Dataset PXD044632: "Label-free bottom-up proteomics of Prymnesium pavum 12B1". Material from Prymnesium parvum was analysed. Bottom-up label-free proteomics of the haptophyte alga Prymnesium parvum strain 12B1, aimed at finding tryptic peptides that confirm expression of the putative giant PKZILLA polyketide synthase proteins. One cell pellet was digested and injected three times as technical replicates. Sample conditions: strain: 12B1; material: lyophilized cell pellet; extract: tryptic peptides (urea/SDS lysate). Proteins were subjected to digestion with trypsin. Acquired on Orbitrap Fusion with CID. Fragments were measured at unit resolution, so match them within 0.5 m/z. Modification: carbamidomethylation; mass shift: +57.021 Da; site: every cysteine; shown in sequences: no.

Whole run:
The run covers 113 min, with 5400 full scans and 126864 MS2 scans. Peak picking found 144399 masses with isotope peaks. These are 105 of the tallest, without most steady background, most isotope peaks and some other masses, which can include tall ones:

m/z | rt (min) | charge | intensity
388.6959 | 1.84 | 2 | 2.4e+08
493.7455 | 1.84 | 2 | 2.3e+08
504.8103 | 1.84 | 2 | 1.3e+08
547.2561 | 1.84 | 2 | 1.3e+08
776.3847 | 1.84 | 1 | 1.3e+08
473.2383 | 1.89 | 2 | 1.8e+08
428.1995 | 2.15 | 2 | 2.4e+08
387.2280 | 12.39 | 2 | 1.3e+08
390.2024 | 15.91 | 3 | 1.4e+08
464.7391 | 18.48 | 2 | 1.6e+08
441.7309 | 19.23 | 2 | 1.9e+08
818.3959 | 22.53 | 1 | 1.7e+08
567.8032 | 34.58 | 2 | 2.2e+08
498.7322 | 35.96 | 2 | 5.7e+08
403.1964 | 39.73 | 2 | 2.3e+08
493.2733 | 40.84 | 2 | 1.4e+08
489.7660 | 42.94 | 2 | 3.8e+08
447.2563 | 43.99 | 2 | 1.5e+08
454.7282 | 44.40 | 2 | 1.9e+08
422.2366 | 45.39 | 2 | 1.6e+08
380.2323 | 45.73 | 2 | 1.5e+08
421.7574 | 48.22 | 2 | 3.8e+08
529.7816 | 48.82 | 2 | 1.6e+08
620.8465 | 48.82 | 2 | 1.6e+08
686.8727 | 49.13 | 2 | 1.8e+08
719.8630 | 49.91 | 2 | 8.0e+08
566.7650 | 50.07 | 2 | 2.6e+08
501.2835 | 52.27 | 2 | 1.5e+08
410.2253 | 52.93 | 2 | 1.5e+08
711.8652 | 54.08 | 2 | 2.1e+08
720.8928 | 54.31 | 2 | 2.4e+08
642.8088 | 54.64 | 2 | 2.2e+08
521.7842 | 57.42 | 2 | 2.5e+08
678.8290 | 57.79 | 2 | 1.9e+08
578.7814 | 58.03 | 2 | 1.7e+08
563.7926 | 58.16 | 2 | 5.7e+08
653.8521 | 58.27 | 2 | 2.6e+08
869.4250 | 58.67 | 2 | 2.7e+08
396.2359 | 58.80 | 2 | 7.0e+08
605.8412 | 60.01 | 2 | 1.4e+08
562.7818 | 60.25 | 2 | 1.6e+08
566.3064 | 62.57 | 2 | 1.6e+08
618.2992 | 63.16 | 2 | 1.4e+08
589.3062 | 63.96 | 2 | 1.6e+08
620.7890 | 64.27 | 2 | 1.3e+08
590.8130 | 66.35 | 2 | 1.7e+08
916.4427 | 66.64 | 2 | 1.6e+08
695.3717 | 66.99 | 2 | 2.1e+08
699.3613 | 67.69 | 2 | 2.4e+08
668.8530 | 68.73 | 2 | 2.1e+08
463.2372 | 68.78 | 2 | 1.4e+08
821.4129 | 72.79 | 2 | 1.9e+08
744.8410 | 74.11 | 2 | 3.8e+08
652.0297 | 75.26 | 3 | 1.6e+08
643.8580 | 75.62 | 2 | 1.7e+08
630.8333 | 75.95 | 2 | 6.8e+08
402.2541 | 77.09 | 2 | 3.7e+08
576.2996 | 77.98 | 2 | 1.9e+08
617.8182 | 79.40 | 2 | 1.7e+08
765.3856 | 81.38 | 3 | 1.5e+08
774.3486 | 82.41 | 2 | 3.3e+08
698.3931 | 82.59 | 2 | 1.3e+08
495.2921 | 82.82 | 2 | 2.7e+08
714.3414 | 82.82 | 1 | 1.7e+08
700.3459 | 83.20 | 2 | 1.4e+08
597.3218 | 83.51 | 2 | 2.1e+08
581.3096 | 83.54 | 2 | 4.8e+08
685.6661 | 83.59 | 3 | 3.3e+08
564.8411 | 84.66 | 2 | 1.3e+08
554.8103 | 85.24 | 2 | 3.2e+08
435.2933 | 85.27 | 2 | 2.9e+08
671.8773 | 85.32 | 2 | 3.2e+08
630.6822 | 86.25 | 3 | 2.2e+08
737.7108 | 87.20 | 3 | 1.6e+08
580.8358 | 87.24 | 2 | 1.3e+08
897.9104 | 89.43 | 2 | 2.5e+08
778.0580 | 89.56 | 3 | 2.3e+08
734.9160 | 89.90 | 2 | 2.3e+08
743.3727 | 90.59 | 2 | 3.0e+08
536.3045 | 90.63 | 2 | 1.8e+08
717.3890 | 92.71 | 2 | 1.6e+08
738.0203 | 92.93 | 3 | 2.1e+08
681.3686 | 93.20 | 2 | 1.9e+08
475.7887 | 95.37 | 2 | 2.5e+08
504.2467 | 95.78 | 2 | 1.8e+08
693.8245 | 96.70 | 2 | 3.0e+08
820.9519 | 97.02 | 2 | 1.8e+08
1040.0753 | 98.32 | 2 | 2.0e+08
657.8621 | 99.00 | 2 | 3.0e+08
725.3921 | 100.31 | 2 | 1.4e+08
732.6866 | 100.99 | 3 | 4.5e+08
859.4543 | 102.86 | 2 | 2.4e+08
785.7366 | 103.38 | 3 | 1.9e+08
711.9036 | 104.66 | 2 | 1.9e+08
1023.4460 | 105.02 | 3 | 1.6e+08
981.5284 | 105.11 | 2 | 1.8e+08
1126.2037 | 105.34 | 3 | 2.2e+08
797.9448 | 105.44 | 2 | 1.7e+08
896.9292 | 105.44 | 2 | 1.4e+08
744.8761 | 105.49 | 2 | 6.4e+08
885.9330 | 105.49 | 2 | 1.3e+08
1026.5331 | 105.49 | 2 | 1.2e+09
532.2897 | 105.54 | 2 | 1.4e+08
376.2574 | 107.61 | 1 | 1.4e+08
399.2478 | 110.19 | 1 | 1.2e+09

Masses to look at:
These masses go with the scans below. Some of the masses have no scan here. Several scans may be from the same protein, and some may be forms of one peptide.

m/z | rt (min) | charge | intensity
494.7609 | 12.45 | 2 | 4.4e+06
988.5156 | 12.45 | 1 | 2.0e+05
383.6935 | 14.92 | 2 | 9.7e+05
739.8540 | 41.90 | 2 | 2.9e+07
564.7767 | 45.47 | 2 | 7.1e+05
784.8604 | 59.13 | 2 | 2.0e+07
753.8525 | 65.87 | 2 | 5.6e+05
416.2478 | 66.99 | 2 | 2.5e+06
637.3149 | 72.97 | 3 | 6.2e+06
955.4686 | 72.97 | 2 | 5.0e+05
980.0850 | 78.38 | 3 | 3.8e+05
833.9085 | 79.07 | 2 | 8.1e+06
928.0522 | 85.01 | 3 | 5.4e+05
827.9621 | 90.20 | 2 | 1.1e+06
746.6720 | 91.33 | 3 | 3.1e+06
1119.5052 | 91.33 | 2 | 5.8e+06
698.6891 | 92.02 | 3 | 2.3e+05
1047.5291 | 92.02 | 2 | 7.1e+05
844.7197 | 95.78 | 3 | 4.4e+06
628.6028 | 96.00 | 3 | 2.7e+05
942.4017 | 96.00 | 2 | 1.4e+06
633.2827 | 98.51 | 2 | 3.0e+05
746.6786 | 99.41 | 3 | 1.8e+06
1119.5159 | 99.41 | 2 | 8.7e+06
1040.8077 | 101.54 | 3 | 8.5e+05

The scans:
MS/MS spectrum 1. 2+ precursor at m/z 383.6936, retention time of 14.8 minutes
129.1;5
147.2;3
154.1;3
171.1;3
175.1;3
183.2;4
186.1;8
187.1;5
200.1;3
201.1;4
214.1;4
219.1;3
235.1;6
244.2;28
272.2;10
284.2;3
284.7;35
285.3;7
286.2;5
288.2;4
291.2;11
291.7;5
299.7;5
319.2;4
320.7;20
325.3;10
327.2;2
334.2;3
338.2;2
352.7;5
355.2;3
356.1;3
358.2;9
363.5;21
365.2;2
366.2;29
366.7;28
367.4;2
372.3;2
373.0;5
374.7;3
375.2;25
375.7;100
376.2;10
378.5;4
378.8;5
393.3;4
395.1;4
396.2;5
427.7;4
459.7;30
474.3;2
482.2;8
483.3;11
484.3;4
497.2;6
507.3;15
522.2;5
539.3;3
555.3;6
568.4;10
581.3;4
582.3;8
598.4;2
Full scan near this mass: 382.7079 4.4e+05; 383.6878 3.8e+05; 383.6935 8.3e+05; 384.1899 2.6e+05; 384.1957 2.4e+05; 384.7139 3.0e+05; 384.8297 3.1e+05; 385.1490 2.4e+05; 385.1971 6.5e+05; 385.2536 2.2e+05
Fragment ions: no ion series assigned
Best match: no confident match

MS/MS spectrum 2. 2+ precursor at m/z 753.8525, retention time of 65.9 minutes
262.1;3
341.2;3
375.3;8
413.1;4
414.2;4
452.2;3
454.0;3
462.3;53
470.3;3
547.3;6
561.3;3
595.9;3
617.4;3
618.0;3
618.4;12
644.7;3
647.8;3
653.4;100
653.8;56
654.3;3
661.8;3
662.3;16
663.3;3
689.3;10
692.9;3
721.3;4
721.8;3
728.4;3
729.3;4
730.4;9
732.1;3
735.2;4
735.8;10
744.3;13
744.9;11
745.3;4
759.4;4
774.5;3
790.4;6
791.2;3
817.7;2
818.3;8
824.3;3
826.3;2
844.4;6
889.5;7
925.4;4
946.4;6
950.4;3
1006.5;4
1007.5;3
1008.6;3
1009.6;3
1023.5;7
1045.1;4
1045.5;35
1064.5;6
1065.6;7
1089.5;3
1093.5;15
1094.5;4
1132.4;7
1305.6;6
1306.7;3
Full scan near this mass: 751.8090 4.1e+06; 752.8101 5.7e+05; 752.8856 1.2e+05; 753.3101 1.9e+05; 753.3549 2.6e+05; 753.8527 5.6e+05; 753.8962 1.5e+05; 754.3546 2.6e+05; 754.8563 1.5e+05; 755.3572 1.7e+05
Fragment ions:
| m/z | ion |
|---|---|
| 375.3 | y3+ +SLR |
| 462.3 | y4+ +S |
| 618.4 | y6+ +GV |
| 661.8 | y13++ |
| 818.3 | b8+ |
| 889.5 | b9+ +A |
| 1045.5 | b11+ +GV |
| 1132.4 | b12+ +S |
| 1305.6 | y13-NH3+ |
| 341.2 | b4-H2O+ |
| 790.4 | a8+ |
| 689.3 | b7+ or y7+ |
| 744.9 | precursor-H2O++ |
| 1306.7 | y13-NH3+ isotope |
Best match: [Formyl]-VGSSSDQEAGVSSLR (85%); else another sequence or form (15%)
Source protein: Uncharacterized protein (AB1Y20_020110, A0AB34JU89)

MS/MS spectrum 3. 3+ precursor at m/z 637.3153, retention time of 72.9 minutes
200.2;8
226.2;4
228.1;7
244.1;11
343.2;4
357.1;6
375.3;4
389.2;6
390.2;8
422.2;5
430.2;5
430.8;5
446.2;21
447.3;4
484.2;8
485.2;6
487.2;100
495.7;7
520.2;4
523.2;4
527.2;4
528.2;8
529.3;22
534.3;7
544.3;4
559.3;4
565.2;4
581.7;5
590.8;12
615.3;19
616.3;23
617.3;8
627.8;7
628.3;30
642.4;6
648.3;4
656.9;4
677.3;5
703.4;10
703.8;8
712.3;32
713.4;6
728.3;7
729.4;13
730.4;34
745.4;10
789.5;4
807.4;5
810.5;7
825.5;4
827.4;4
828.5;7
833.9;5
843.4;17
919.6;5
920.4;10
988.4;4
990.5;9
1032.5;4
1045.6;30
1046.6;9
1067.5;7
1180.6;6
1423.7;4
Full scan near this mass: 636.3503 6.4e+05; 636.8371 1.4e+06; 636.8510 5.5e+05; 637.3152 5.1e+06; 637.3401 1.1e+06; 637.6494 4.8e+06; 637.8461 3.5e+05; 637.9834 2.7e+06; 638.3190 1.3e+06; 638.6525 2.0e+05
Fragment ions:
| m/z | ion |
|---|---|
| 487.2 | y5+ |
| 615.3 | y6+ +Q |
| 730.4 | y7+ +D |
| 843.4 | y8+ +L |
| 422.2 | y8++ |
| 990.5 | y9+ +F |
| 495.7 | y9++ |
| 616.3 | y11++ +QL |
| 833.9 | y15++ |
| 244.1 | b2+ +DK |
| 565.2 | b5+ +YGT |
| 807.4 | b7+ +NQ |
| 920.4 | b8+ +L |
| 1067.5 | b9+ +F |
| 534.3 | b9++ |
| 1180.6 | b10+ +L |
| 590.8 | b10++ |
| 648.3 | b11++ +D |
| 1423.7 | b12+ +Q |
| 712.3 | b12++ |
| 226.2 | b2-H2O+ |
| 389.2 | b3-H2O+ |
| 446.2 | b4-H2O+ |
| 581.7 | b10-H2O++ |
| 703.4 | b12-H2O++ |
| 447.3 | b4-H2O+ isotope |
Best match: DKYGTNQLFLDQPSAGR (99%)
Source protein: Uncharacterized protein (AB1Y20_020110, A0AB34JU89)

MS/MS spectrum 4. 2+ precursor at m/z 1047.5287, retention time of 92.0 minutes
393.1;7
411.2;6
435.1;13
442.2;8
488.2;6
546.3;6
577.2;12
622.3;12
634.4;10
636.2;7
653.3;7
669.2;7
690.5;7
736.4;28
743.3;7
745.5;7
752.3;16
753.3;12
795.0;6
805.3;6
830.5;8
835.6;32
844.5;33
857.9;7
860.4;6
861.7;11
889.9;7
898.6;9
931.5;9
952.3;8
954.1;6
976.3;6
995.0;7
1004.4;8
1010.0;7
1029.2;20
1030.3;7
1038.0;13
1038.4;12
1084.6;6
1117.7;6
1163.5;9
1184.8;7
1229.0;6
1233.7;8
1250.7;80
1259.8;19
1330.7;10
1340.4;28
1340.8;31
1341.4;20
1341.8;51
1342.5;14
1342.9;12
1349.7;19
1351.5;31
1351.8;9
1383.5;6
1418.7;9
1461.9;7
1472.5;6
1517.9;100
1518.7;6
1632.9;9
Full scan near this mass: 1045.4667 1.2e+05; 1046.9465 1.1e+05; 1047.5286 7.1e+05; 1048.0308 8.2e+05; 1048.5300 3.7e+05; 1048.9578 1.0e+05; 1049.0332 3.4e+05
Fragment ions:
| m/z | ion |
|---|---|
| 622.3 | y6+ |
| 736.4 | y7+ +N |
| 835.6 | y8+ +V |
| 1250.7 | y12+ |
| 1349.7 | y13+ +V |
| 1517.9 | y15+ +PA |
| 1632.9 | y16+ +D |
| 898.6 | y17++ +Y |
| 577.2 | b6+ |
| 745.5 | b8+ +PA |
| 844.5 | b9+ +V |
| 931.5 | b10+ +S |
| 1259.8 | b13+ +NTI |
| 1233.7 | y12-NH3+ |
| 1341.8 | b14-NH3+ |
| 1330.7 | a14+ |
| 1038.4 | precursor-H2O++ |
| 1518.7 | y15+ isotope |
Best match: AAVGYDPAVSNTIVNGATFAR (99%)
Source protein: Uncharacterized protein (AB1Y20_020110, A0AB34JU89)

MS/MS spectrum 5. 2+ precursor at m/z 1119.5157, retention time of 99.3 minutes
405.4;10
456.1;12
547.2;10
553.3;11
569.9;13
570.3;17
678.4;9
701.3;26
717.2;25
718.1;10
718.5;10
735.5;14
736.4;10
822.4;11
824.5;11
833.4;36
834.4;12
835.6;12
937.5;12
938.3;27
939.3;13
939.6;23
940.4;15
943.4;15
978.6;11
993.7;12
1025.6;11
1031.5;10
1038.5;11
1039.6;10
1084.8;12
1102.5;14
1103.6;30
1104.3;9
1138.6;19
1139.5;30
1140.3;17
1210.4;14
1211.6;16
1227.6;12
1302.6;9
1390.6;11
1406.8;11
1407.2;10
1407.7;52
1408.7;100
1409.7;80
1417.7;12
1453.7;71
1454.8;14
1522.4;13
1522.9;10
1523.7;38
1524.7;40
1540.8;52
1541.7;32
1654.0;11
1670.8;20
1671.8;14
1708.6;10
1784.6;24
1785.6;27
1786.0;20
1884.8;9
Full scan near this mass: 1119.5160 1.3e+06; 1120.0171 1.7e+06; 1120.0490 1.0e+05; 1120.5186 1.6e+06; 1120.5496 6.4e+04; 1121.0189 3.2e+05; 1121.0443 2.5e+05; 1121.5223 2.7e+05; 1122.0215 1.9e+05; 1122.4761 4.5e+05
Fragment ions:
| m/z | ion |
|---|---|
| 405.4 | y3+ +TER |
| 678.4 | y5+ +CI |
| 735.5 | y6+ +G |
| 822.4 | y7+ +S |
| 937.5 | y8+ +D |
| 1406.8 | y13+ |
| 456.1 | b5+ |
| 570.3 | b6+ +N |
| 553.3 | b6-NH3+ |
| 717.2 | b7+ or y6-H2O+ |
Best match: DGLAVNFDPTATVDSGCITER (90%)
Source protein: Uncharacterized protein (AB1Y20_020110, A0AB34JU89)

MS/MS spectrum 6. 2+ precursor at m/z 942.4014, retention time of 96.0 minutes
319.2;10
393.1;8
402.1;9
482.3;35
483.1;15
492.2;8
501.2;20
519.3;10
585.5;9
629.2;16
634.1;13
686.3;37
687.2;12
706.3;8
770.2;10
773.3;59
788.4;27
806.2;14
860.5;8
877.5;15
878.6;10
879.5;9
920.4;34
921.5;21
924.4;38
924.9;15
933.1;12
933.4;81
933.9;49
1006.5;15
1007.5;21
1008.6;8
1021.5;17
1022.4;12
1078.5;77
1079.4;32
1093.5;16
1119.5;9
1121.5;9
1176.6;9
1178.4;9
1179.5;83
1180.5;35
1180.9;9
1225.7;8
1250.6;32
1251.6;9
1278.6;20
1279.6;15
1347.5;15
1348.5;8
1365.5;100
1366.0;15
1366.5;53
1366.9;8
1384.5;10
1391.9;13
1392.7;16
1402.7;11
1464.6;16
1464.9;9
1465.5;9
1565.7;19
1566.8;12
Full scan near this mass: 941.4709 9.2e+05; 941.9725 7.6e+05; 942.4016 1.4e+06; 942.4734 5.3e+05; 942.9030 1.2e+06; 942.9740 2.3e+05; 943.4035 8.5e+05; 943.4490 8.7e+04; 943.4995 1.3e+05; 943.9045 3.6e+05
Fragment ions:
| m/z | ion |
|---|---|
| 482.3 | y3+ +CFR |
| 629.2 | y4+ +F |
| 686.3 | y5+ +G |
| 773.3 | y6+ +S |
| 920.4 | y7+ +F |
| 1021.5 | y8+ +T |
| 1078.5 | y9+ +G |
| 1179.5 | y10+ +T |
| 1250.6 | y11+ +A |
| 1365.5 | y12+ +D |
| 1464.6 | y13+ +V |
| 1565.7 | y14+ +T |
| 319.2 | b3+ +CSA |
| 519.3 | b5+ +TV |
| 634.1 | b6+ +D |
| 806.2 | b8+ +AT |
| 1402.7 | b14+ |
| 402.1 | b4-H2O+ |
| 501.2 | b5-H2O+ |
| 788.4 | b8-H2O+ |
| 1093.5 | b11-H2O+ |
| 1384.5 | b14-H2O+ |
| 933.4 | precursor-H2O++ |
| 483.1 | y3+ isotope |
| 921.5 | y7+ isotope |
| 1022.4 | y8+ isotope |
| 1079.4 | y9+ isotope |
| 1180.5 | y10+ isotope |
| 1251.6 | y11+ isotope |
| 1566.8 | y14+ isotope |
Best match: CSATVDATGTFSGFCFR (99%)
Source protein: Uncharacterized protein (AB1Y20_020110, A0AB34JU89)

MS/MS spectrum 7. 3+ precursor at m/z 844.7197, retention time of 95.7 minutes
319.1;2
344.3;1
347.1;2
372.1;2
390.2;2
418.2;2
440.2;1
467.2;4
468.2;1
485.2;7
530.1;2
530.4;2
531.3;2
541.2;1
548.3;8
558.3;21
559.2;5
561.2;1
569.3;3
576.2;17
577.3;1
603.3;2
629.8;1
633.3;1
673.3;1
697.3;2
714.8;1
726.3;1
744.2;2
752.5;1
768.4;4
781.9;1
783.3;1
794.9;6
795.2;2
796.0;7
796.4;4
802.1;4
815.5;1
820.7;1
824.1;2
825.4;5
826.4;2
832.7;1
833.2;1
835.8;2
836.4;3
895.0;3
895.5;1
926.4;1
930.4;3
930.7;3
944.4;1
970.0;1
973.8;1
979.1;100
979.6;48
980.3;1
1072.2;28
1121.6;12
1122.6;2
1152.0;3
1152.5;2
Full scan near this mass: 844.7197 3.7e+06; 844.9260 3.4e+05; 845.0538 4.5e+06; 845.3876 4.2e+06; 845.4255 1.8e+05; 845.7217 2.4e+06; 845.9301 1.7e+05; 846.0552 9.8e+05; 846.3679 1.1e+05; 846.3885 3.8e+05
Fragment ions:
| m/z | ion |
|---|---|
| 1121.6 | y11+ |
| 794.9 | y15++ |
| 530.4 | y15+++ |
| 895.0 | y17++ +VT |
| 930.7 | y18++ +A |
| 979.1 | y19++ +P |
| 1072.2 | y20++ +W |
| 1152.0 | y21++ +C |
| 802.1 | y22+++ +T |
| 576.2 | b5+ |
| 836.4 | y16-H2O++ |
| 372.1 | b4-H2O+ |
| 825.4 | b8-H2O+ |
| 548.3 | a5+ |
| 558.3 | b5-H2O+ or y16-H2O+++ |
| 577.3 | b5+ isotope |
| 826.4 | b8-H2O+ isotope |
| 1122.6 | y11+ isotope |
Best match: AGTCWPAVTGCLHPGALNFGCASK (90%)
Source protein: Uncharacterized protein (AB1Y20_020110, A0AB34JU89)

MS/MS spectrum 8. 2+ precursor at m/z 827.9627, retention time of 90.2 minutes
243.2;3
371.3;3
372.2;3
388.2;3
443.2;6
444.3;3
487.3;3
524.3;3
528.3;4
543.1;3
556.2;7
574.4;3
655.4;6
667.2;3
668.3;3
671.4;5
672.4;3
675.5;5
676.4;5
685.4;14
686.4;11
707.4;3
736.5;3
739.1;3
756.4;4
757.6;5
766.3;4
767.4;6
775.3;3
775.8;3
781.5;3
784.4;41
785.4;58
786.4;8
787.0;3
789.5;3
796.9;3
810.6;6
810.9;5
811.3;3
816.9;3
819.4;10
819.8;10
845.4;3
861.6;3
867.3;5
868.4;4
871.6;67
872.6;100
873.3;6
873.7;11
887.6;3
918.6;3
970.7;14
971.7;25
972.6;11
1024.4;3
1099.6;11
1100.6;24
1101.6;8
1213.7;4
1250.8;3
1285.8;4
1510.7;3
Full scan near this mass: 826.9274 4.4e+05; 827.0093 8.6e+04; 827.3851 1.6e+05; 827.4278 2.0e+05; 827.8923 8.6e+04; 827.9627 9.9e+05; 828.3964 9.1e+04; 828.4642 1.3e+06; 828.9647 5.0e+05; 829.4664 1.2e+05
Fragment ions:
| m/z | ion |
|---|---|
| 388.2 | y3+ +QIK |
| 487.3 | y4+ +V |
| 574.4 | y5+ +S |
| 675.5 | y6+ +T |
| 871.6 | y8+ +PV |
| 970.7 | y9+ +V |
| 1099.6 | y10+ +E |
| 372.2 | b3+ +LEE |
| 443.2 | b4+ +A |
| 685.4 | b6+ +LE |
| 784.4 | b7+ +V |
| 371.3 | y3-NH3+ |
| 766.3 | b7-H2O+ |
| 528.3 | a5+ |
| 819.8 | precursor-NH3++ |
Best match: LEEALEVPVTSVQIK (99%)
Source protein: Uncharacterized protein (AB1Y20_009234, A0AB34K3T3)

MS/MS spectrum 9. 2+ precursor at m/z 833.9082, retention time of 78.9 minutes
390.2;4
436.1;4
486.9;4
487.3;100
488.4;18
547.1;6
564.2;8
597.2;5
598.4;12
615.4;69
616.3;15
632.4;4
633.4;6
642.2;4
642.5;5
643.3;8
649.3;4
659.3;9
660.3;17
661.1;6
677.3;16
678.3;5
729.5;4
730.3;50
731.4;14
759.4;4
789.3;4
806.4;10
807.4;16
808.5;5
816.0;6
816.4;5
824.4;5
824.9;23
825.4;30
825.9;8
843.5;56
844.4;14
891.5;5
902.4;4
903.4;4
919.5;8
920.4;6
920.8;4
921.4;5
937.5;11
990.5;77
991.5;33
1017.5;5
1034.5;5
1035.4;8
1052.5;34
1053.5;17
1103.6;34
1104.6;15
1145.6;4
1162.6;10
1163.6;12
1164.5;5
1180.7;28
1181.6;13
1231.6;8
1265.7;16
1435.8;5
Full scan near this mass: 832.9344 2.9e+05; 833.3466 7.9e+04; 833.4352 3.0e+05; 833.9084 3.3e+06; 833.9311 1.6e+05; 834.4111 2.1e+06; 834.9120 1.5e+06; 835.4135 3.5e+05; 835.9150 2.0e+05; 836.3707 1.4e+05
Relative to scan 3, the neutral mass is about 243.12 Da lighter. Recurring here: that scan's y5+, y6+, y7+, y8+ and y9+. Shifted by that mass: scan 3's b7+ to 564.2 (b5+ here), b8+ to 677.3 (b6+ here), b9+ to 824.4 (b7+ here), b10+ to 937.5 (b8+ here), b12+ to 1180.7 (b10+ here).
Fragment ions:
| m/z | ion |
|---|---|
| 390.2 | y4+ |
| 487.3 | y5+ +P |
| 615.4 | y6+ +Q |
| 730.3 | y7+ +D |
| 843.5 | y8+ +L |
| 990.5 | y9+ +F |
| 1103.6 | y10+ +L |
| 1231.6 | y11+ +Q |
| 436.1 | b4+ |
| 564.2 | b5+ +Q |
| 677.3 | b6+ +L |
| 824.4 | b7+ +F |
| 937.5 | b8+ +L |
| 1052.5 | b9+ +D |
| 1180.7 | b10+ +Q |
| 1435.8 | b13+ +PSA |
| 597.2 | y6-H2O+ |
| 598.4 | y6-NH3+ |
| 547.1 | b5-NH3+ |
| 659.3 | b6-H2O+ |
| 660.3 | b6-NH3+ |
| 806.4 | b7-H2O+ |
| 807.4 | b7-NH3+ |
| 919.5 | b8-H2O+ |
| 1034.5 | b9-H2O+ |
| 1035.4 | b9-NH3+ |
| 1162.6 | b10-H2O+ |
| 1163.6 | b10-NH3+ |
| 649.3 | a6+ |
| 824.9 | precursor-H2O++ |
| 488.4 | y5+ isotope |
| 616.3 | y6+ isotope |
| 661.1 | b6-NH3+ isotope |
| 678.3 | b6+ isotope |
| 731.4 | y7+ isotope |
| 808.5 | b7-NH3+ isotope |
| 844.4 | y8+ isotope |
| 991.5 | y9+ isotope |
| 1053.5 | b9+ isotope |
| 1104.6 | y10+ isotope |
| 1164.5 | b10-NH3+ isotope |
| 1181.6 | b10+ isotope |
Best match: YGTNQLFLDQPSAGR (99%)
Source protein: Uncharacterized protein (AB1Y20_020110, A0AB34JU89)

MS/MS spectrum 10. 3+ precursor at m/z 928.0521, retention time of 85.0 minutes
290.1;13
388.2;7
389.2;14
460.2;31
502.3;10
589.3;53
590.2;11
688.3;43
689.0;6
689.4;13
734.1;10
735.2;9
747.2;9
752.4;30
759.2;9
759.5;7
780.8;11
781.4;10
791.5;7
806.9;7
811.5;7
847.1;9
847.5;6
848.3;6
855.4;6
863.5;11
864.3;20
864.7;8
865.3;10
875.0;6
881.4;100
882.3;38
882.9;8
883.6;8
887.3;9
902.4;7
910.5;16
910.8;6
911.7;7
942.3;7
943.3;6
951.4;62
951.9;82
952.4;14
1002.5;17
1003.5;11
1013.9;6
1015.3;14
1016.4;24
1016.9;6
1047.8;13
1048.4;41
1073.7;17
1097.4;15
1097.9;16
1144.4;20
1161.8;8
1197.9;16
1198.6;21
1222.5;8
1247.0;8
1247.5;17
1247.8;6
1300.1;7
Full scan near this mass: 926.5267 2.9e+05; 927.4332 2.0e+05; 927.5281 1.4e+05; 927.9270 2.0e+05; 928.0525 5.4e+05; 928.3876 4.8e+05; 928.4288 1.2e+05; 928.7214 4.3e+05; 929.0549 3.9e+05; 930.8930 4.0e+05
Fragment ions:
| m/z | ion |
|---|---|
| 290.1 | y2+ +DR |
| 389.2 | y3+ +V |
| 460.2 | y4+ +A |
| 688.3 | y6+ +VE |
| 759.5 | y7+ +A |
| 887.3 | y8+ +Q |
| 1002.5 | y9+ +D |
| 1144.4 | y11+ +AA |
| 780.8 | y15++ |
| 951.9 | y18++ +PDE |
| 1016.4 | y19++ +E |
| 388.2 | b4+ |
| 502.3 | b5+ +N |
| 881.4 | b8+ +SYE |
| 1222.5 | b11+ +PDE |
| 855.4 | b16++ |
| 1048.4 | b20++ |
| 1247.0 | b24++ |
| 864.3 | b8-NH3+ |
| 689.0 | b13-H2O++ |
| 589.3 | y5+ or b6+ |
| 752.4 | b7+ or y14++ |
| 1097.4 | y20++ or b21++ |
| 1197.9 | y22++ or b23++ |
| 882.3 | b8+ isotope |
| 1003.5 | y9+ isotope |
Best match: SSNVNSYEPDEGDEDAADQAVEAVDR (99%)
Source protein: Uncharacterized protein (AB1Y20_009234, A0AB34K3T3)

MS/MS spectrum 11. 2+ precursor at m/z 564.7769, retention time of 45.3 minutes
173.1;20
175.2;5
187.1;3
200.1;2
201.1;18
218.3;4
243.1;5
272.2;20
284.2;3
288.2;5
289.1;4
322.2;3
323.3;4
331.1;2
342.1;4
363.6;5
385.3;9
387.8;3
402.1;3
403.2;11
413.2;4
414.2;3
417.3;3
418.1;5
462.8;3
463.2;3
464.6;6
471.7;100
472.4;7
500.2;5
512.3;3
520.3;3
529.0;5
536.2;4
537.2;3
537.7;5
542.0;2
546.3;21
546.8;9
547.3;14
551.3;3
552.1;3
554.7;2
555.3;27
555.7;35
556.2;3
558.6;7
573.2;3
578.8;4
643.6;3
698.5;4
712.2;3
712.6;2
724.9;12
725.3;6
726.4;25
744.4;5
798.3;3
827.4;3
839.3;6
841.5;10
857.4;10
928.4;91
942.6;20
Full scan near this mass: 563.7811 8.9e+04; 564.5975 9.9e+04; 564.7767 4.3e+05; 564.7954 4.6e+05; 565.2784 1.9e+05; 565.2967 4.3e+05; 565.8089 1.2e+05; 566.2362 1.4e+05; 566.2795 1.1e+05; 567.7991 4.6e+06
Fragment ions:
| m/z | ion |
|---|---|
| 175.2 | y1+ +R |
| 272.2 | y2+ +P |
| 385.3 | y3+ +I |
| 726.4 | y6+ +PED |
| 841.5 | y7+ +D |
| 928.4 | y8+ +S |
| 201.1 | b2+ +TV |
| 288.2 | b3+ +S |
| 403.2 | b4+ +D |
| 744.4 | b7+ +PED |
| 857.4 | b8+ +I |
| 839.3 | b8-H2O+ |
| 173.1 | a2+ |
| 555.7 | precursor-H2O++ |
Best match: TVSDPEDIPR (99%)
Source protein: Uncharacterized protein (AB1Y20_018028, A0AB34JMV2)

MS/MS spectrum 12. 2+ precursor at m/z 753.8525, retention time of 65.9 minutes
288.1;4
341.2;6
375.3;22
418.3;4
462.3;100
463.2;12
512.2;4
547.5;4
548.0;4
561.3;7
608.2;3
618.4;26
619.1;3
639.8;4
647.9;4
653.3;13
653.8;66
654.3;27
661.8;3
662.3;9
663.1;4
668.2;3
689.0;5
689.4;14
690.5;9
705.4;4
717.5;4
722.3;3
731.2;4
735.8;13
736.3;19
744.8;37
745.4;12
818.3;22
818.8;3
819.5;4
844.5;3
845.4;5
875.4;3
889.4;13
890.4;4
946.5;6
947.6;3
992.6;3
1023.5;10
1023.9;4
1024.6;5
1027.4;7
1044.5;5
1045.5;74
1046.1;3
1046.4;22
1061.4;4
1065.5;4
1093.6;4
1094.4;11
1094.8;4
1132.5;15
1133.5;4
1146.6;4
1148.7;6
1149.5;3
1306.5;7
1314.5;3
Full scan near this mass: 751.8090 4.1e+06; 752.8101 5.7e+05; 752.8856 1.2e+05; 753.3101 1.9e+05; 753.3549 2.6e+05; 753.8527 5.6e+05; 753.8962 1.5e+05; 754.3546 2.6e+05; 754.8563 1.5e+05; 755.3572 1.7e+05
Same precursor as scan 2 and at about the same time. Recurring here: scan 2's b8+, b9+, b11+, b12+, y3+, y4+, y6+ and y13++.
Fragment ions:
| m/z | ion |
|---|---|
| 288.1 | y2+ +LR |
| 375.3 | y3+ +S |
| 462.3 | y4+ +S |
| 618.4 | y6+ +GV |
| 689.4 | y7+ +A |
| 1061.4 | y10+ +DQE |
| 1148.7 | y11+ +S |
| 661.8 | y13++ +SS |
| 818.3 | b8+ |
| 889.4 | b9+ +A |
| 1045.5 | b11+ +GV |
| 1132.5 | b12+ +S |
| 1044.5 | y10-NH3+ |
| 341.2 | b4-H2O+ |
| 1027.4 | b11-H2O+ |
| 1314.5 | b14-H2O+ |
| 418.3 | a5+ |
| 744.8 | precursor-H2O++ |
| 463.2 | y4+ isotope |
| 890.4 | b9+ isotope |
| 1133.5 | b12+ isotope |
| 1149.5 | y11+ isotope |
Best match: [Formyl]-VGSSSDQEAGVSSLR (90%)
Source protein: Uncharacterized protein (AB1Y20_020110, A0AB34JU89)

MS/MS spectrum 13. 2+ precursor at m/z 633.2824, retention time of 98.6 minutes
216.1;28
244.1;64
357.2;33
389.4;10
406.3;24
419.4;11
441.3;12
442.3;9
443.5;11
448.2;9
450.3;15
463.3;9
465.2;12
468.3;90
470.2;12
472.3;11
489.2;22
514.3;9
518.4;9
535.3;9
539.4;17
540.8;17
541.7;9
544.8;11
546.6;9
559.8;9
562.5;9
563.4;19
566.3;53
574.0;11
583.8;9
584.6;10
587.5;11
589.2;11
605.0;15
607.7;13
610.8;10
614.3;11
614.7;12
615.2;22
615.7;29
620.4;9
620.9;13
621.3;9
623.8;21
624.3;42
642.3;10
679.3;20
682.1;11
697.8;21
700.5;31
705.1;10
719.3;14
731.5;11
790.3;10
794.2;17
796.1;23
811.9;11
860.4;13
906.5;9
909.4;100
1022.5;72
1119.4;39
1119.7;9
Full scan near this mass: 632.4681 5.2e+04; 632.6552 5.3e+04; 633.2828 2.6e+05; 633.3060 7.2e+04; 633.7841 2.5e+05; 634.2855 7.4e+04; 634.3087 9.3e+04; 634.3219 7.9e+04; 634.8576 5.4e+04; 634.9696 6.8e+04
Fragment ions:
| m/z | ion |
|---|---|
| 406.3 | y3+ +MQK |
| 566.3 | y4+ +C |
| 679.3 | y5+ +L |
| 794.2 | y6+ +D |
| 909.4 | y7+ +D |
| 1022.5 | y8+ +L |
| 244.1 | b2+ +GW |
| 357.2 | b3+ +L |
| 472.3 | b4+ +D |
| 700.5 | b6+ +DL |
| 860.4 | b7+ +C |
| 1119.4 | b9+ +MQ |
| 216.1 | a2+ |
| 624.3 | precursor-H2O++ |
Best match: GWLDDLCMQK (99%)
Source protein: Uncharacterized protein (AB1Y20_009234, A0AB34K3T3)

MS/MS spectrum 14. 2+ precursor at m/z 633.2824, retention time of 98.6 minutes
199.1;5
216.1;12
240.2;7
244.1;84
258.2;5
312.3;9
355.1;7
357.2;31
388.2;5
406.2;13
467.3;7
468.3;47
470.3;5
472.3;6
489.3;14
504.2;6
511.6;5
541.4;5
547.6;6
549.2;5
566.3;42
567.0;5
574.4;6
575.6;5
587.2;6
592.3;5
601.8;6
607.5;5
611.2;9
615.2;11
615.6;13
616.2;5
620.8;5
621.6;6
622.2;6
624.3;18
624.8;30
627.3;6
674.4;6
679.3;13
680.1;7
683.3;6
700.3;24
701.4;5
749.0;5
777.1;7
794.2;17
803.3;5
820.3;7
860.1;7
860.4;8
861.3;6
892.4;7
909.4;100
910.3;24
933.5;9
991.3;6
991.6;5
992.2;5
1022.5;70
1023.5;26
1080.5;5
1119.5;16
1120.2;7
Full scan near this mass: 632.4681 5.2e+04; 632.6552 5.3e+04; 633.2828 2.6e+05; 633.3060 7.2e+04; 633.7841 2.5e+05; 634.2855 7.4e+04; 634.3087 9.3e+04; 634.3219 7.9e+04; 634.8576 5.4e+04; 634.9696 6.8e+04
The same precursor as scan 13 and at about the same time. Shared peaks include scan 13's b7+, b9+, y3+, y4+, y5+, y6+, y7+ and y8+.
Fragment ions:
| m/z | ion |
|---|---|
| 406.2 | y3+ +MQK |
| 566.3 | y4+ +C |
| 679.3 | y5+ +L |
| 794.2 | y6+ +D |
| 909.4 | y7+ +D |
| 1022.5 | y8+ +L |
| 244.1 | b2+ +GW |
| 357.2 | b3+ +L |
| 472.3 | b4+ +D |
| 587.2 | b5+ +D |
| 700.3 | b6+ +L |
| 860.4 | b7+ +C |
| 991.3 | b8+ +M |
| 1119.5 | b9+ +Q |
| 258.2 | y2-NH3+ |
| 388.2 | y3-H2O+ |
| 549.2 | y4-NH3+ |
| 892.4 | y7-NH3+ |
| 216.1 | a2+ |
| 624.3 | precursor-H2O++ |
| 680.1 | y5+ isotope |
| 701.4 | b6+ isotope |
| 910.3 | y7+ isotope |
| 1023.5 | y8+ isotope |
Best match: GWLDDLCMQK (99%)
Source protein: Uncharacterized protein (AB1Y20_009234, A0AB34K3T3)

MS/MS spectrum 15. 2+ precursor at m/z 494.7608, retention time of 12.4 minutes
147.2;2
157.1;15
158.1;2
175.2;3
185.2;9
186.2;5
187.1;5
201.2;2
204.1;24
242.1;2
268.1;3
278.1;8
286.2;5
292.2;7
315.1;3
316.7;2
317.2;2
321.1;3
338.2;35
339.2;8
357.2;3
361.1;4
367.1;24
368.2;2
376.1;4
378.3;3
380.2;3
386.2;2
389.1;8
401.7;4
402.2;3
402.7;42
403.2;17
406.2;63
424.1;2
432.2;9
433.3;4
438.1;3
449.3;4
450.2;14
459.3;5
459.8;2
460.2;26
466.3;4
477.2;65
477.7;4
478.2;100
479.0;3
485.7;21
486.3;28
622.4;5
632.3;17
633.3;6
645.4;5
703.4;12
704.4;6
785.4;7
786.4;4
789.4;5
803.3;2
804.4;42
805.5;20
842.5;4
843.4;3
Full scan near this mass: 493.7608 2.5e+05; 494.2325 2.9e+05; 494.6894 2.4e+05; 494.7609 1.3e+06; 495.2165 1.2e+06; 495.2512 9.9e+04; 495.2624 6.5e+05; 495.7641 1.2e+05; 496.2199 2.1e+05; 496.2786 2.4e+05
Fragment ions:
| m/z | ion |
|---|---|
| 147.2 | y1+ +K |
| 204.1 | y2+ +G |
| 367.1 | y3+ +Y |
| 632.3 | y5+ +HQ |
| 316.7 | y5++ |
| 703.4 | y6+ +A |
| 804.4 | y7+ +T |
| 402.7 | y7++ |
| 459.3 | y8++ +I |
| 185.2 | b2+ +AI |
| 286.2 | b3+ +T |
| 357.2 | b4+ +A |
| 622.4 | b6+ +HQ |
| 785.4 | b7+ +Y |
| 842.5 | b8+ +G |
| 187.1 | y2-NH3+ |
| 478.2 | y4-NH3+ |
| 450.2 | y8-H2O++ |
| 268.1 | b3-H2O+ |
| 157.1 | a2+ |
| 466.3 | a5+ |
| 485.7 | precursor-H2O++ |
| 368.2 | y3+ isotope |
| 633.3 | y5+ isotope |
| 704.4 | y6+ isotope |
| 805.5 | y7+ isotope |
| 843.4 | b8+ isotope |
Best match: AITAHQYGK (99%)
Source protein: Uncharacterized protein (AB1Y20_020110, A0AB34JU89)

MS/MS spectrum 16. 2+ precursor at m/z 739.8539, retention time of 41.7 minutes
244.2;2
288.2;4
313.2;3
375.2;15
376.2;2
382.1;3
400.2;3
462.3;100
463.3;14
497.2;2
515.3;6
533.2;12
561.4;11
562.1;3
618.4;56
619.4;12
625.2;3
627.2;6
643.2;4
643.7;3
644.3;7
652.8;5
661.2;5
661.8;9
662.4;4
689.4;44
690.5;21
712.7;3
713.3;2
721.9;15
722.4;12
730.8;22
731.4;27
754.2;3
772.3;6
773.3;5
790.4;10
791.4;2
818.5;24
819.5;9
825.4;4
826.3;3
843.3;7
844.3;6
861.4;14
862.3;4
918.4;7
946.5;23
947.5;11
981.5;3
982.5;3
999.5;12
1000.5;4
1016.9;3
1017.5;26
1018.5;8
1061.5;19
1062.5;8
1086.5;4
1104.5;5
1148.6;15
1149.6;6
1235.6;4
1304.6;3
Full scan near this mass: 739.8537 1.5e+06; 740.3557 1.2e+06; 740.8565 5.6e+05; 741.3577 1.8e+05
Against scan 2, the neutral mass is about 28.00 Da lighter. Shared peaks include scan 2's y3+, y4+, y6+ and y13++. Shifted by that mass: scan 2's b8+ to 790.4, b9+ to 861.4, b11+ to 1017.5, b12+ to 1104.5.
Fragment ions:
| m/z | ion |
|---|---|
| 288.2 | y2+ +LR |
| 375.2 | y3+ +S |
| 462.3 | y4+ +S |
| 561.4 | y5+ +V |
| 618.4 | y6+ +G |
| 689.4 | y7+ +A |
| 818.5 | y8+ +E |
| 946.5 | y9+ +Q |
| 1061.5 | y10+ +D |
| 1148.6 | y11+ +S |
| 1235.6 | y12+ +S |
| 661.8 | y13++ +S |
| 244.2 | b3+ +VGS |
| 533.2 | b6+ +SSD |
| 661.2 | b7+ +Q |
| 790.4 | b8+ +E |
| 861.4 | b9+ +A |
| 918.4 | b10+ +G |
| 1017.5 | b11+ +V |
| 1104.5 | b12+ +S |
| 1304.6 | b14+ +SL |
| 313.2 | b4-H2O+ |
| 400.2 | b5-H2O+ |
| 515.3 | b6-H2O+ |
| 644.3 | b7-NH3+ |
| 772.3 | b8-H2O+ |
| 843.3 | b9-H2O+ |
| 999.5 | b11-H2O+ |
| 1086.5 | b12-H2O+ |
| 730.8 | precursor-H2O++ |
| 376.2 | y3+ isotope |
| 463.3 | y4+ isotope |
| 619.4 | y6+ isotope |
| 791.4 | b8+ isotope |
| 819.5 | y8+ isotope |
| 862.3 | b9+ isotope |
| 947.5 | y9+ isotope |
| 1018.5 | b11+ isotope |
| 1062.5 | y10+ isotope |
| 1149.6 | y11+ isotope |
Best match: VGSSSDQEAGVSSLR (99%)
Source protein: Uncharacterized protein (AB1Y20_020110, A0AB34JU89)

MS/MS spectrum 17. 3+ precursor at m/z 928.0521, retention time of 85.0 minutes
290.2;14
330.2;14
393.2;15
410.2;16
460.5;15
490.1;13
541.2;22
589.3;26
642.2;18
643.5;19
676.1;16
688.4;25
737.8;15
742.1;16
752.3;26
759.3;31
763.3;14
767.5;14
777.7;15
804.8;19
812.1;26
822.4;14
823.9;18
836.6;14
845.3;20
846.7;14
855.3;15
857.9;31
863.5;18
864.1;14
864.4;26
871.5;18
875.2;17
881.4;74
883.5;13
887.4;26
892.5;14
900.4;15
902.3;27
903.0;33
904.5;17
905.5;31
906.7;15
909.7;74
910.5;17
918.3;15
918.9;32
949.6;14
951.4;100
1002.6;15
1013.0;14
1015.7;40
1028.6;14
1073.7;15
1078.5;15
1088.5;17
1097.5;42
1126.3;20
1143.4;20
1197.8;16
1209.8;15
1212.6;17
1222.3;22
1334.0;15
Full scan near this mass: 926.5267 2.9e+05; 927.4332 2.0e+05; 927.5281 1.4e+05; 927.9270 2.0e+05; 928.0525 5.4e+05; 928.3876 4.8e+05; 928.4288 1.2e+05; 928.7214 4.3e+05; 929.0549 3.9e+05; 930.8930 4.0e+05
Same precursor as scan 10 and at about the same time. Shared peaks include that scan's b8+, b16++, y2+, y6+, y7+, y8+ and y9+.
Fragment ions:
| m/z | ion |
|---|---|
| 290.2 | y2+ +DR |
| 688.4 | y6+ |
| 759.3 | y7+ +A |
| 887.4 | y8+ +Q |
| 1002.6 | y9+ +D |
| 1073.7 | y10+ +A |
| 845.3 | y16++ |
| 903.0 | y17++ +D |
| 951.4 | y18++ +P |
| 1015.7 | y19++ +E |
| 881.4 | b8+ |
| 855.3 | b16++ |
| 589.3 | y5+ or b6+ |
| 752.3 | b7+ or y14++ |
| 1088.5 | b21-H2O++ or y20-H2O++ |
| 1097.5 | y20++ or b21++ |
| 1197.8 | b23++ or y22++ |
Best match: SSNVNSYEPDEGDEDAADQAVEAVDR (99%)
Source protein: Uncharacterized protein (AB1Y20_009234, A0AB34K3T3)

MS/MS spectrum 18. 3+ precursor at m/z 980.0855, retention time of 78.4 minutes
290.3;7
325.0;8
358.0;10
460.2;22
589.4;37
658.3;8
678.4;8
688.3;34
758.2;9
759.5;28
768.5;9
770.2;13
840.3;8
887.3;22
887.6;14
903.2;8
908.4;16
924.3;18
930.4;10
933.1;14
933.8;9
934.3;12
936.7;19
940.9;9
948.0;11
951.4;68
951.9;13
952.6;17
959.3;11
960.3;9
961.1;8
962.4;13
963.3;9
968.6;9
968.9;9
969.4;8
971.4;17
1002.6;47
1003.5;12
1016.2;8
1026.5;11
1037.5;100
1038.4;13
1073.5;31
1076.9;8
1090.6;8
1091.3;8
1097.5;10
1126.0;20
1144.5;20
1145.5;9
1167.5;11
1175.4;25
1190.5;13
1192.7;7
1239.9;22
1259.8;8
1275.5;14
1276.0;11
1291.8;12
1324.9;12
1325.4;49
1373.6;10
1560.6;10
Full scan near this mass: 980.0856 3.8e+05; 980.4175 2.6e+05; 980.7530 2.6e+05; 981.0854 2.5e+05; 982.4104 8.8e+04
Relative to scan 10, the neutral mass is about 156.10 Da heavier. Recurring here: that scan's y4+, y6+, y7+, y8+, y9+, y11+, y18++ and y19++. Moved by the same mass, divided by the ion's charge: that scan's b5+ to 658.3 (b6+ here), b8+ to 1037.5 (b9+ here), b16++ to 933.8 (b17++ here), b20++ to 1126.0 (b21++ here), b24++ to 1325.4 (b25++ here).
Fragment ions:
| m/z | ion |
|---|---|
| 290.3 | y2+ +DR |
| 460.2 | y4+ +AV |
| 589.4 | y5+ +E |
| 688.3 | y6+ +V |
| 759.5 | y7+ +A |
| 887.3 | y8+ +Q |
| 1002.6 | y9+ +D |
| 1073.5 | y10+ +A |
| 1144.5 | y11+ +A |
| 1259.8 | y12+ +D |
| 1560.6 | y15+ +GDE |
| 903.2 | y17++ +DE |
| 951.4 | y18++ +P |
| 1016.2 | y19++ +E |
| 1097.5 | y20++ +Y |
| 658.3 | b6+ |
| 908.4 | b8+ +SY |
| 1037.5 | b9+ +E |
| 840.3 | b15++ |
| 933.8 | b17++ +DA |
| 968.9 | b18++ +A |
| 1026.5 | b19++ +D |
| 1090.6 | b20++ +Q |
| 1126.0 | b21++ +A |
| 1175.4 | b22++ +V |
| 1239.9 | b23++ +E |
| 1275.5 | b24++ +A |
| 1325.4 | b25++ +V |
| 924.3 | b17-H2O++ |
| 1373.6 | b26-H2O++ |
| 1003.5 | y9+ isotope |
| 1038.4 | b9+ isotope |
| 1145.5 | y11+ isotope |
Best match: RSSNVNSYEPDEGDEDAADQAVEAVDR (99%)
Source protein: Uncharacterized protein (AB1Y20_009234, A0AB34K3T3)

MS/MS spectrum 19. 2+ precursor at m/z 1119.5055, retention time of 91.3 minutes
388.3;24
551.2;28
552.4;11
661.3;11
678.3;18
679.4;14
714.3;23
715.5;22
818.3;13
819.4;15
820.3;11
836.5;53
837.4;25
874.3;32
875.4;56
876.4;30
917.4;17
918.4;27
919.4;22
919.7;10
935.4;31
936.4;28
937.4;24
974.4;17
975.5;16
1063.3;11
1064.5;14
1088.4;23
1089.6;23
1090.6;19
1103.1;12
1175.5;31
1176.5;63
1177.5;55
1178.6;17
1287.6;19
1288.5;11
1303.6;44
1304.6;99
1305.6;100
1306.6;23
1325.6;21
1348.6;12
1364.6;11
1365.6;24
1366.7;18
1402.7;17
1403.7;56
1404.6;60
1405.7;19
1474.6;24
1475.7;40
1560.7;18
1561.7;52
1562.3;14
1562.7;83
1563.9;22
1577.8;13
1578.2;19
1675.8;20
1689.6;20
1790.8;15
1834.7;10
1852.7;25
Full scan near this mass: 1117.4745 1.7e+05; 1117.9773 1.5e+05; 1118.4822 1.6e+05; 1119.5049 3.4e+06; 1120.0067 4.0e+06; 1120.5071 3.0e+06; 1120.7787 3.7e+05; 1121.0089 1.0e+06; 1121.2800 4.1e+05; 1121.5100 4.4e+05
Fragment ions:
| m/z | ion |
|---|---|
| 388.3 | y3+ +NVR |
| 551.2 | y4+ +Y |
| 714.3 | y5+ +Y |
| 874.3 | y6+ +C |
| 1088.4 | y8+ +DV |
| 1175.5 | y9+ +S |
| 1303.6 | y10+ +Q |
| 1402.7 | y11+ +V |
| 1560.7 | y13+ +SA |
| 678.3 | b6+ |
| 836.5 | b8+ +SA |
| 935.4 | b9+ +V |
| 1364.6 | b13+ |
| 661.3 | b6-NH3+ |
| 818.3 | b8-H2O+ |
| 819.4 | b8-NH3+ |
| 917.4 | b9-H2O+ |
| 918.4 | b9-NH3+ |
| 552.4 | y4+ isotope |
Best match: ATNYDISAVQSDVCYYNVR (99%)
Source protein: Uncharacterized protein (AB1Y20_020110, A0AB34JU89)

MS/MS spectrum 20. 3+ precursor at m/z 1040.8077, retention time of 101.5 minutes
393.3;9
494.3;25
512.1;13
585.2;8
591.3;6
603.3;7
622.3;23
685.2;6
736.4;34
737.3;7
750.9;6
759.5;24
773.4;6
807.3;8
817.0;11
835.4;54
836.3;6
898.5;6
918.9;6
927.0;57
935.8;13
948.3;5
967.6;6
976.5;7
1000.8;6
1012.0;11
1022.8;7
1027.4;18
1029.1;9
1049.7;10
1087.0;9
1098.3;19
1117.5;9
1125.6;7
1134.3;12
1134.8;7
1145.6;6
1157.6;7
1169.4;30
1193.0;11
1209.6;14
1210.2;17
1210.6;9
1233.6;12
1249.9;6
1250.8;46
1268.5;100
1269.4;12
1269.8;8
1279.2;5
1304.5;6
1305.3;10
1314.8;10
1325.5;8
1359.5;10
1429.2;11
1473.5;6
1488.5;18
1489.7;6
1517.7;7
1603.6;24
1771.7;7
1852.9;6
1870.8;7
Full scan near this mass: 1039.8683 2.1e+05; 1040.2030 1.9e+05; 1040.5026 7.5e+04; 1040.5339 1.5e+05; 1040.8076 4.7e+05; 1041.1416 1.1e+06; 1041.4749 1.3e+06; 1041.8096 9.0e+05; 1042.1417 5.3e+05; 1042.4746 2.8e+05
Compared with scan 4, the neutral mass is about 1026.36 Da heavier. Shared peaks include that scan's y6+, y7+, y8+, y12+, y15+ and y17++. Moved by the same mass: that scan's b6+ to 1603.6 (b15+ here), b8+ to 1771.7 (b17+ here), b9+ to 1870.8 (b18+ here).
Fragment ions:
| m/z | ion |
|---|---|
| 393.3 | y3+ +FAR |
| 494.3 | y4+ +T |
| 622.3 | y6+ +GA |
| 736.4 | y7+ +N |
| 835.4 | y8+ +V |
| 1049.7 | y10+ +TI |
| 1250.8 | y12+ +SN |
| 1517.7 | y15+ +PAV |
| 759.5 | y15++ |
| 817.0 | y16++ +D |
| 898.5 | y17++ +Y |
| 1852.9 | y18+ +G |
| 927.0 | y18++ |
| 976.5 | y19++ +V |
| 1012.0 | y20++ +A |
| 1157.6 | y23++ +GYA |
| 512.1 | b4+ |
| 807.3 | b7+ +PPT |
| 1098.3 | b10+ +GYA |
| 1169.4 | b11+ +A |
| 585.2 | b11++ |
| 1268.5 | b12+ +V |
| 1325.5 | b13+ +G |
| 1488.5 | b14+ +Y |
| 1603.6 | b15+ +D |
| 1771.7 | b17+ +PA |
| 1870.8 | b18+ +V |
| 935.8 | b18++ |
| 1087.0 | b21++ +SNT |
| 1193.0 | b23++ +IV |
| 1249.9 | b24++ +N |
| 1473.5 | b29++ |
| 1145.6 | y11-H2O+ |
| 1233.6 | y12-NH3+ |
| 967.6 | y19-H2O++ |
| 1429.2 | b28-H2O++ |
| 1027.4 | b9+ or b20-H2O++ |
| 1305.3 | y26++ or b26-H2O++ |
| 737.3 | y7+ isotope |
| 1269.4 | b12+ isotope |
| 1489.7 | b14+ isotope |
Best match: GCM[Oxidation]M[Oxidation]PPTGYAAVGYDPAVSNTIVNGATFAR (99%)
Source protein: Uncharacterized protein (AB1Y20_020110, A0AB34JU89)

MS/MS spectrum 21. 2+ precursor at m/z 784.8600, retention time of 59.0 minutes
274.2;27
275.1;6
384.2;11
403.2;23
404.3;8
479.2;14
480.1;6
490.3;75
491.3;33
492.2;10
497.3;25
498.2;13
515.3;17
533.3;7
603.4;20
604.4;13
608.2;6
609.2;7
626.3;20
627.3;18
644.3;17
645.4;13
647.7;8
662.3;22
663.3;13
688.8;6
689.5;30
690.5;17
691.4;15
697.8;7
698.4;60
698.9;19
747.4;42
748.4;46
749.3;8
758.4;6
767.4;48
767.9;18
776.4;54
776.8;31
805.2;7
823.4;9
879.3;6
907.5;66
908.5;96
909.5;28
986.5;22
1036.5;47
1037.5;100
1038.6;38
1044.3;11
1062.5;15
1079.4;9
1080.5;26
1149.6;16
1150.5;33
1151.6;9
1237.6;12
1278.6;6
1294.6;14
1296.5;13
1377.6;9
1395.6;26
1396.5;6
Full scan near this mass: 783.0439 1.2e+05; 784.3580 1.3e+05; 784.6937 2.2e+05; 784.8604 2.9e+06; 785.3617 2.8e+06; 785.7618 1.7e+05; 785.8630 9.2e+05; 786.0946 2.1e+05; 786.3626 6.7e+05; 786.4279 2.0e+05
Fragment ions:
| m/z | ion |
|---|---|
| 274.2 | y2+ +VR |
| 403.2 | y3+ +E |
| 490.3 | y4+ +S |
| 603.4 | y5+ +L |
| 747.4 | y7+ +GS |
| 907.5 | y8+ +C |
| 1036.5 | y9+ +E |
| 1149.6 | y10+ +L |
| 697.8 | y13++ +TGS |
| 533.3 | b6+ |
| 662.3 | b7+ +E |
| 879.3 | b9+ +CG |
| 1079.4 | b11+ +SL |
| 688.8 | y13-H2O++ |
| 515.3 | b6-H2O+ |
| 644.3 | b7-H2O+ |
| 1278.6 | b13-NH3+ |
| 1377.6 | y13-NH3+ or b14-NH3+ |
| 776.4 | precursor-H2O++ |
| 776.8 | precursor-NH3++ |
| 404.3 | y3+ isotope |
| 491.3 | y4+ isotope |
Best match: SSTGSLECGSLSEVR (99%)
Source protein: Uncharacterized protein (AB1Y20_020110, A0AB34JU89)

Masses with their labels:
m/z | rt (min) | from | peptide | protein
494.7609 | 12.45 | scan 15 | AITAHQYGK | Uncharacterized protein (A0AB34JU89)
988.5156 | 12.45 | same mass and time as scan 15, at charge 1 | AITAHQYGK | Uncharacterized protein (A0AB34JU89)
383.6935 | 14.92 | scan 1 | no label | -
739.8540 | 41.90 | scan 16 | VGSSSDQEAGVSSLR | Uncharacterized protein (A0AB34JU89)
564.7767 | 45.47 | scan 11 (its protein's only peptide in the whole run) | TVSDPEDIPR | Uncharacterized protein (A0AB34JMV2) (rests on one peptide)
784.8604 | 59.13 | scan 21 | SSTGSLECGSLSEVR | Uncharacterized protein (A0AB34JU89)
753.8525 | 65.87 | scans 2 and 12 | [Formyl]-VGSSSDQEAGVSSLR | Uncharacterized protein (A0AB34JU89)
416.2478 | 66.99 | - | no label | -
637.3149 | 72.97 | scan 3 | DKYGTNQLFLDQPSAGR | Uncharacterized protein (A0AB34JU89)
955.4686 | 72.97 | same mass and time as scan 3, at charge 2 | DKYGTNQLFLDQPSAGR | Uncharacterized protein (A0AB34JU89)
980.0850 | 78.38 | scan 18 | RSSNVNSYEPDEGDEDAADQAVEAVDR | Uncharacterized protein (A0AB34K3T3)
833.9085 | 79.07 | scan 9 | YGTNQLFLDQPSAGR | Uncharacterized protein (A0AB34JU89)
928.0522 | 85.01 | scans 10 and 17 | SSNVNSYEPDEGDEDAADQAVEAVDR | Uncharacterized protein (A0AB34K3T3)
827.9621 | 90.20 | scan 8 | LEEALEVPVTSVQIK | Uncharacterized protein (A0AB34K3T3)
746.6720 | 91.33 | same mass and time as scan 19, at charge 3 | ATNYDISAVQSDVCYYNVR | Uncharacterized protein (A0AB34JU89)
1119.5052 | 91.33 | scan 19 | ATNYDISAVQSDVCYYNVR | Uncharacterized protein (A0AB34JU89)
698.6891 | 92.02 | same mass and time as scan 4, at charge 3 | AAVGYDPAVSNTIVNGATFAR | Uncharacterized protein (A0AB34JU89)
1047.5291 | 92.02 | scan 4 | AAVGYDPAVSNTIVNGATFAR | Uncharacterized protein (A0AB34JU89)
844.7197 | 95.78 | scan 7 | AGTCWPAVTGCLHPGALNFGCASK | Uncharacterized protein (A0AB34JU89)
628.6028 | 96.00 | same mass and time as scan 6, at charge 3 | CSATVDATGTFSGFCFR | Uncharacterized protein (A0AB34JU89)
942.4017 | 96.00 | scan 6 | CSATVDATGTFSGFCFR | Uncharacterized protein (A0AB34JU89)
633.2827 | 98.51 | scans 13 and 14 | GWLDDLCMQK | Uncharacterized protein (A0AB34K3T3)
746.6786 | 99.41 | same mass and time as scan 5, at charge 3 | DGLAVNFDPTATVDSGCITER | Uncharacterized protein (A0AB34JU89)
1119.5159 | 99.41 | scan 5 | DGLAVNFDPTATVDSGCITER | Uncharacterized protein (A0AB34JU89)
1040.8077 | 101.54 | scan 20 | GCM[Oxidation]M[Oxidation]PPTGYAAVGYDPAVSNTIVNGATFAR | Uncharacterized protein (A0AB34JU89)

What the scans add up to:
- Scans 2, 3, 4, 5, 6, 7, 9, 12, 15, 16, 19, 20 and 21: 11 peptides of Uncharacterized protein (AB1Y20_020110, A0AB34JU89). These scans cover residues 86-94, 113-161, 226-244, 361-390, 395-415, 433-456 and 568-582 of its 652 residues.
- Scans 8, 10, 13, 14, 17 and 18: 4 peptides of Uncharacterized protein (AB1Y20_009234, A0AB34K3T3). These scans cover residues 55-64, 107-133 and 221-235 of its 251 residues.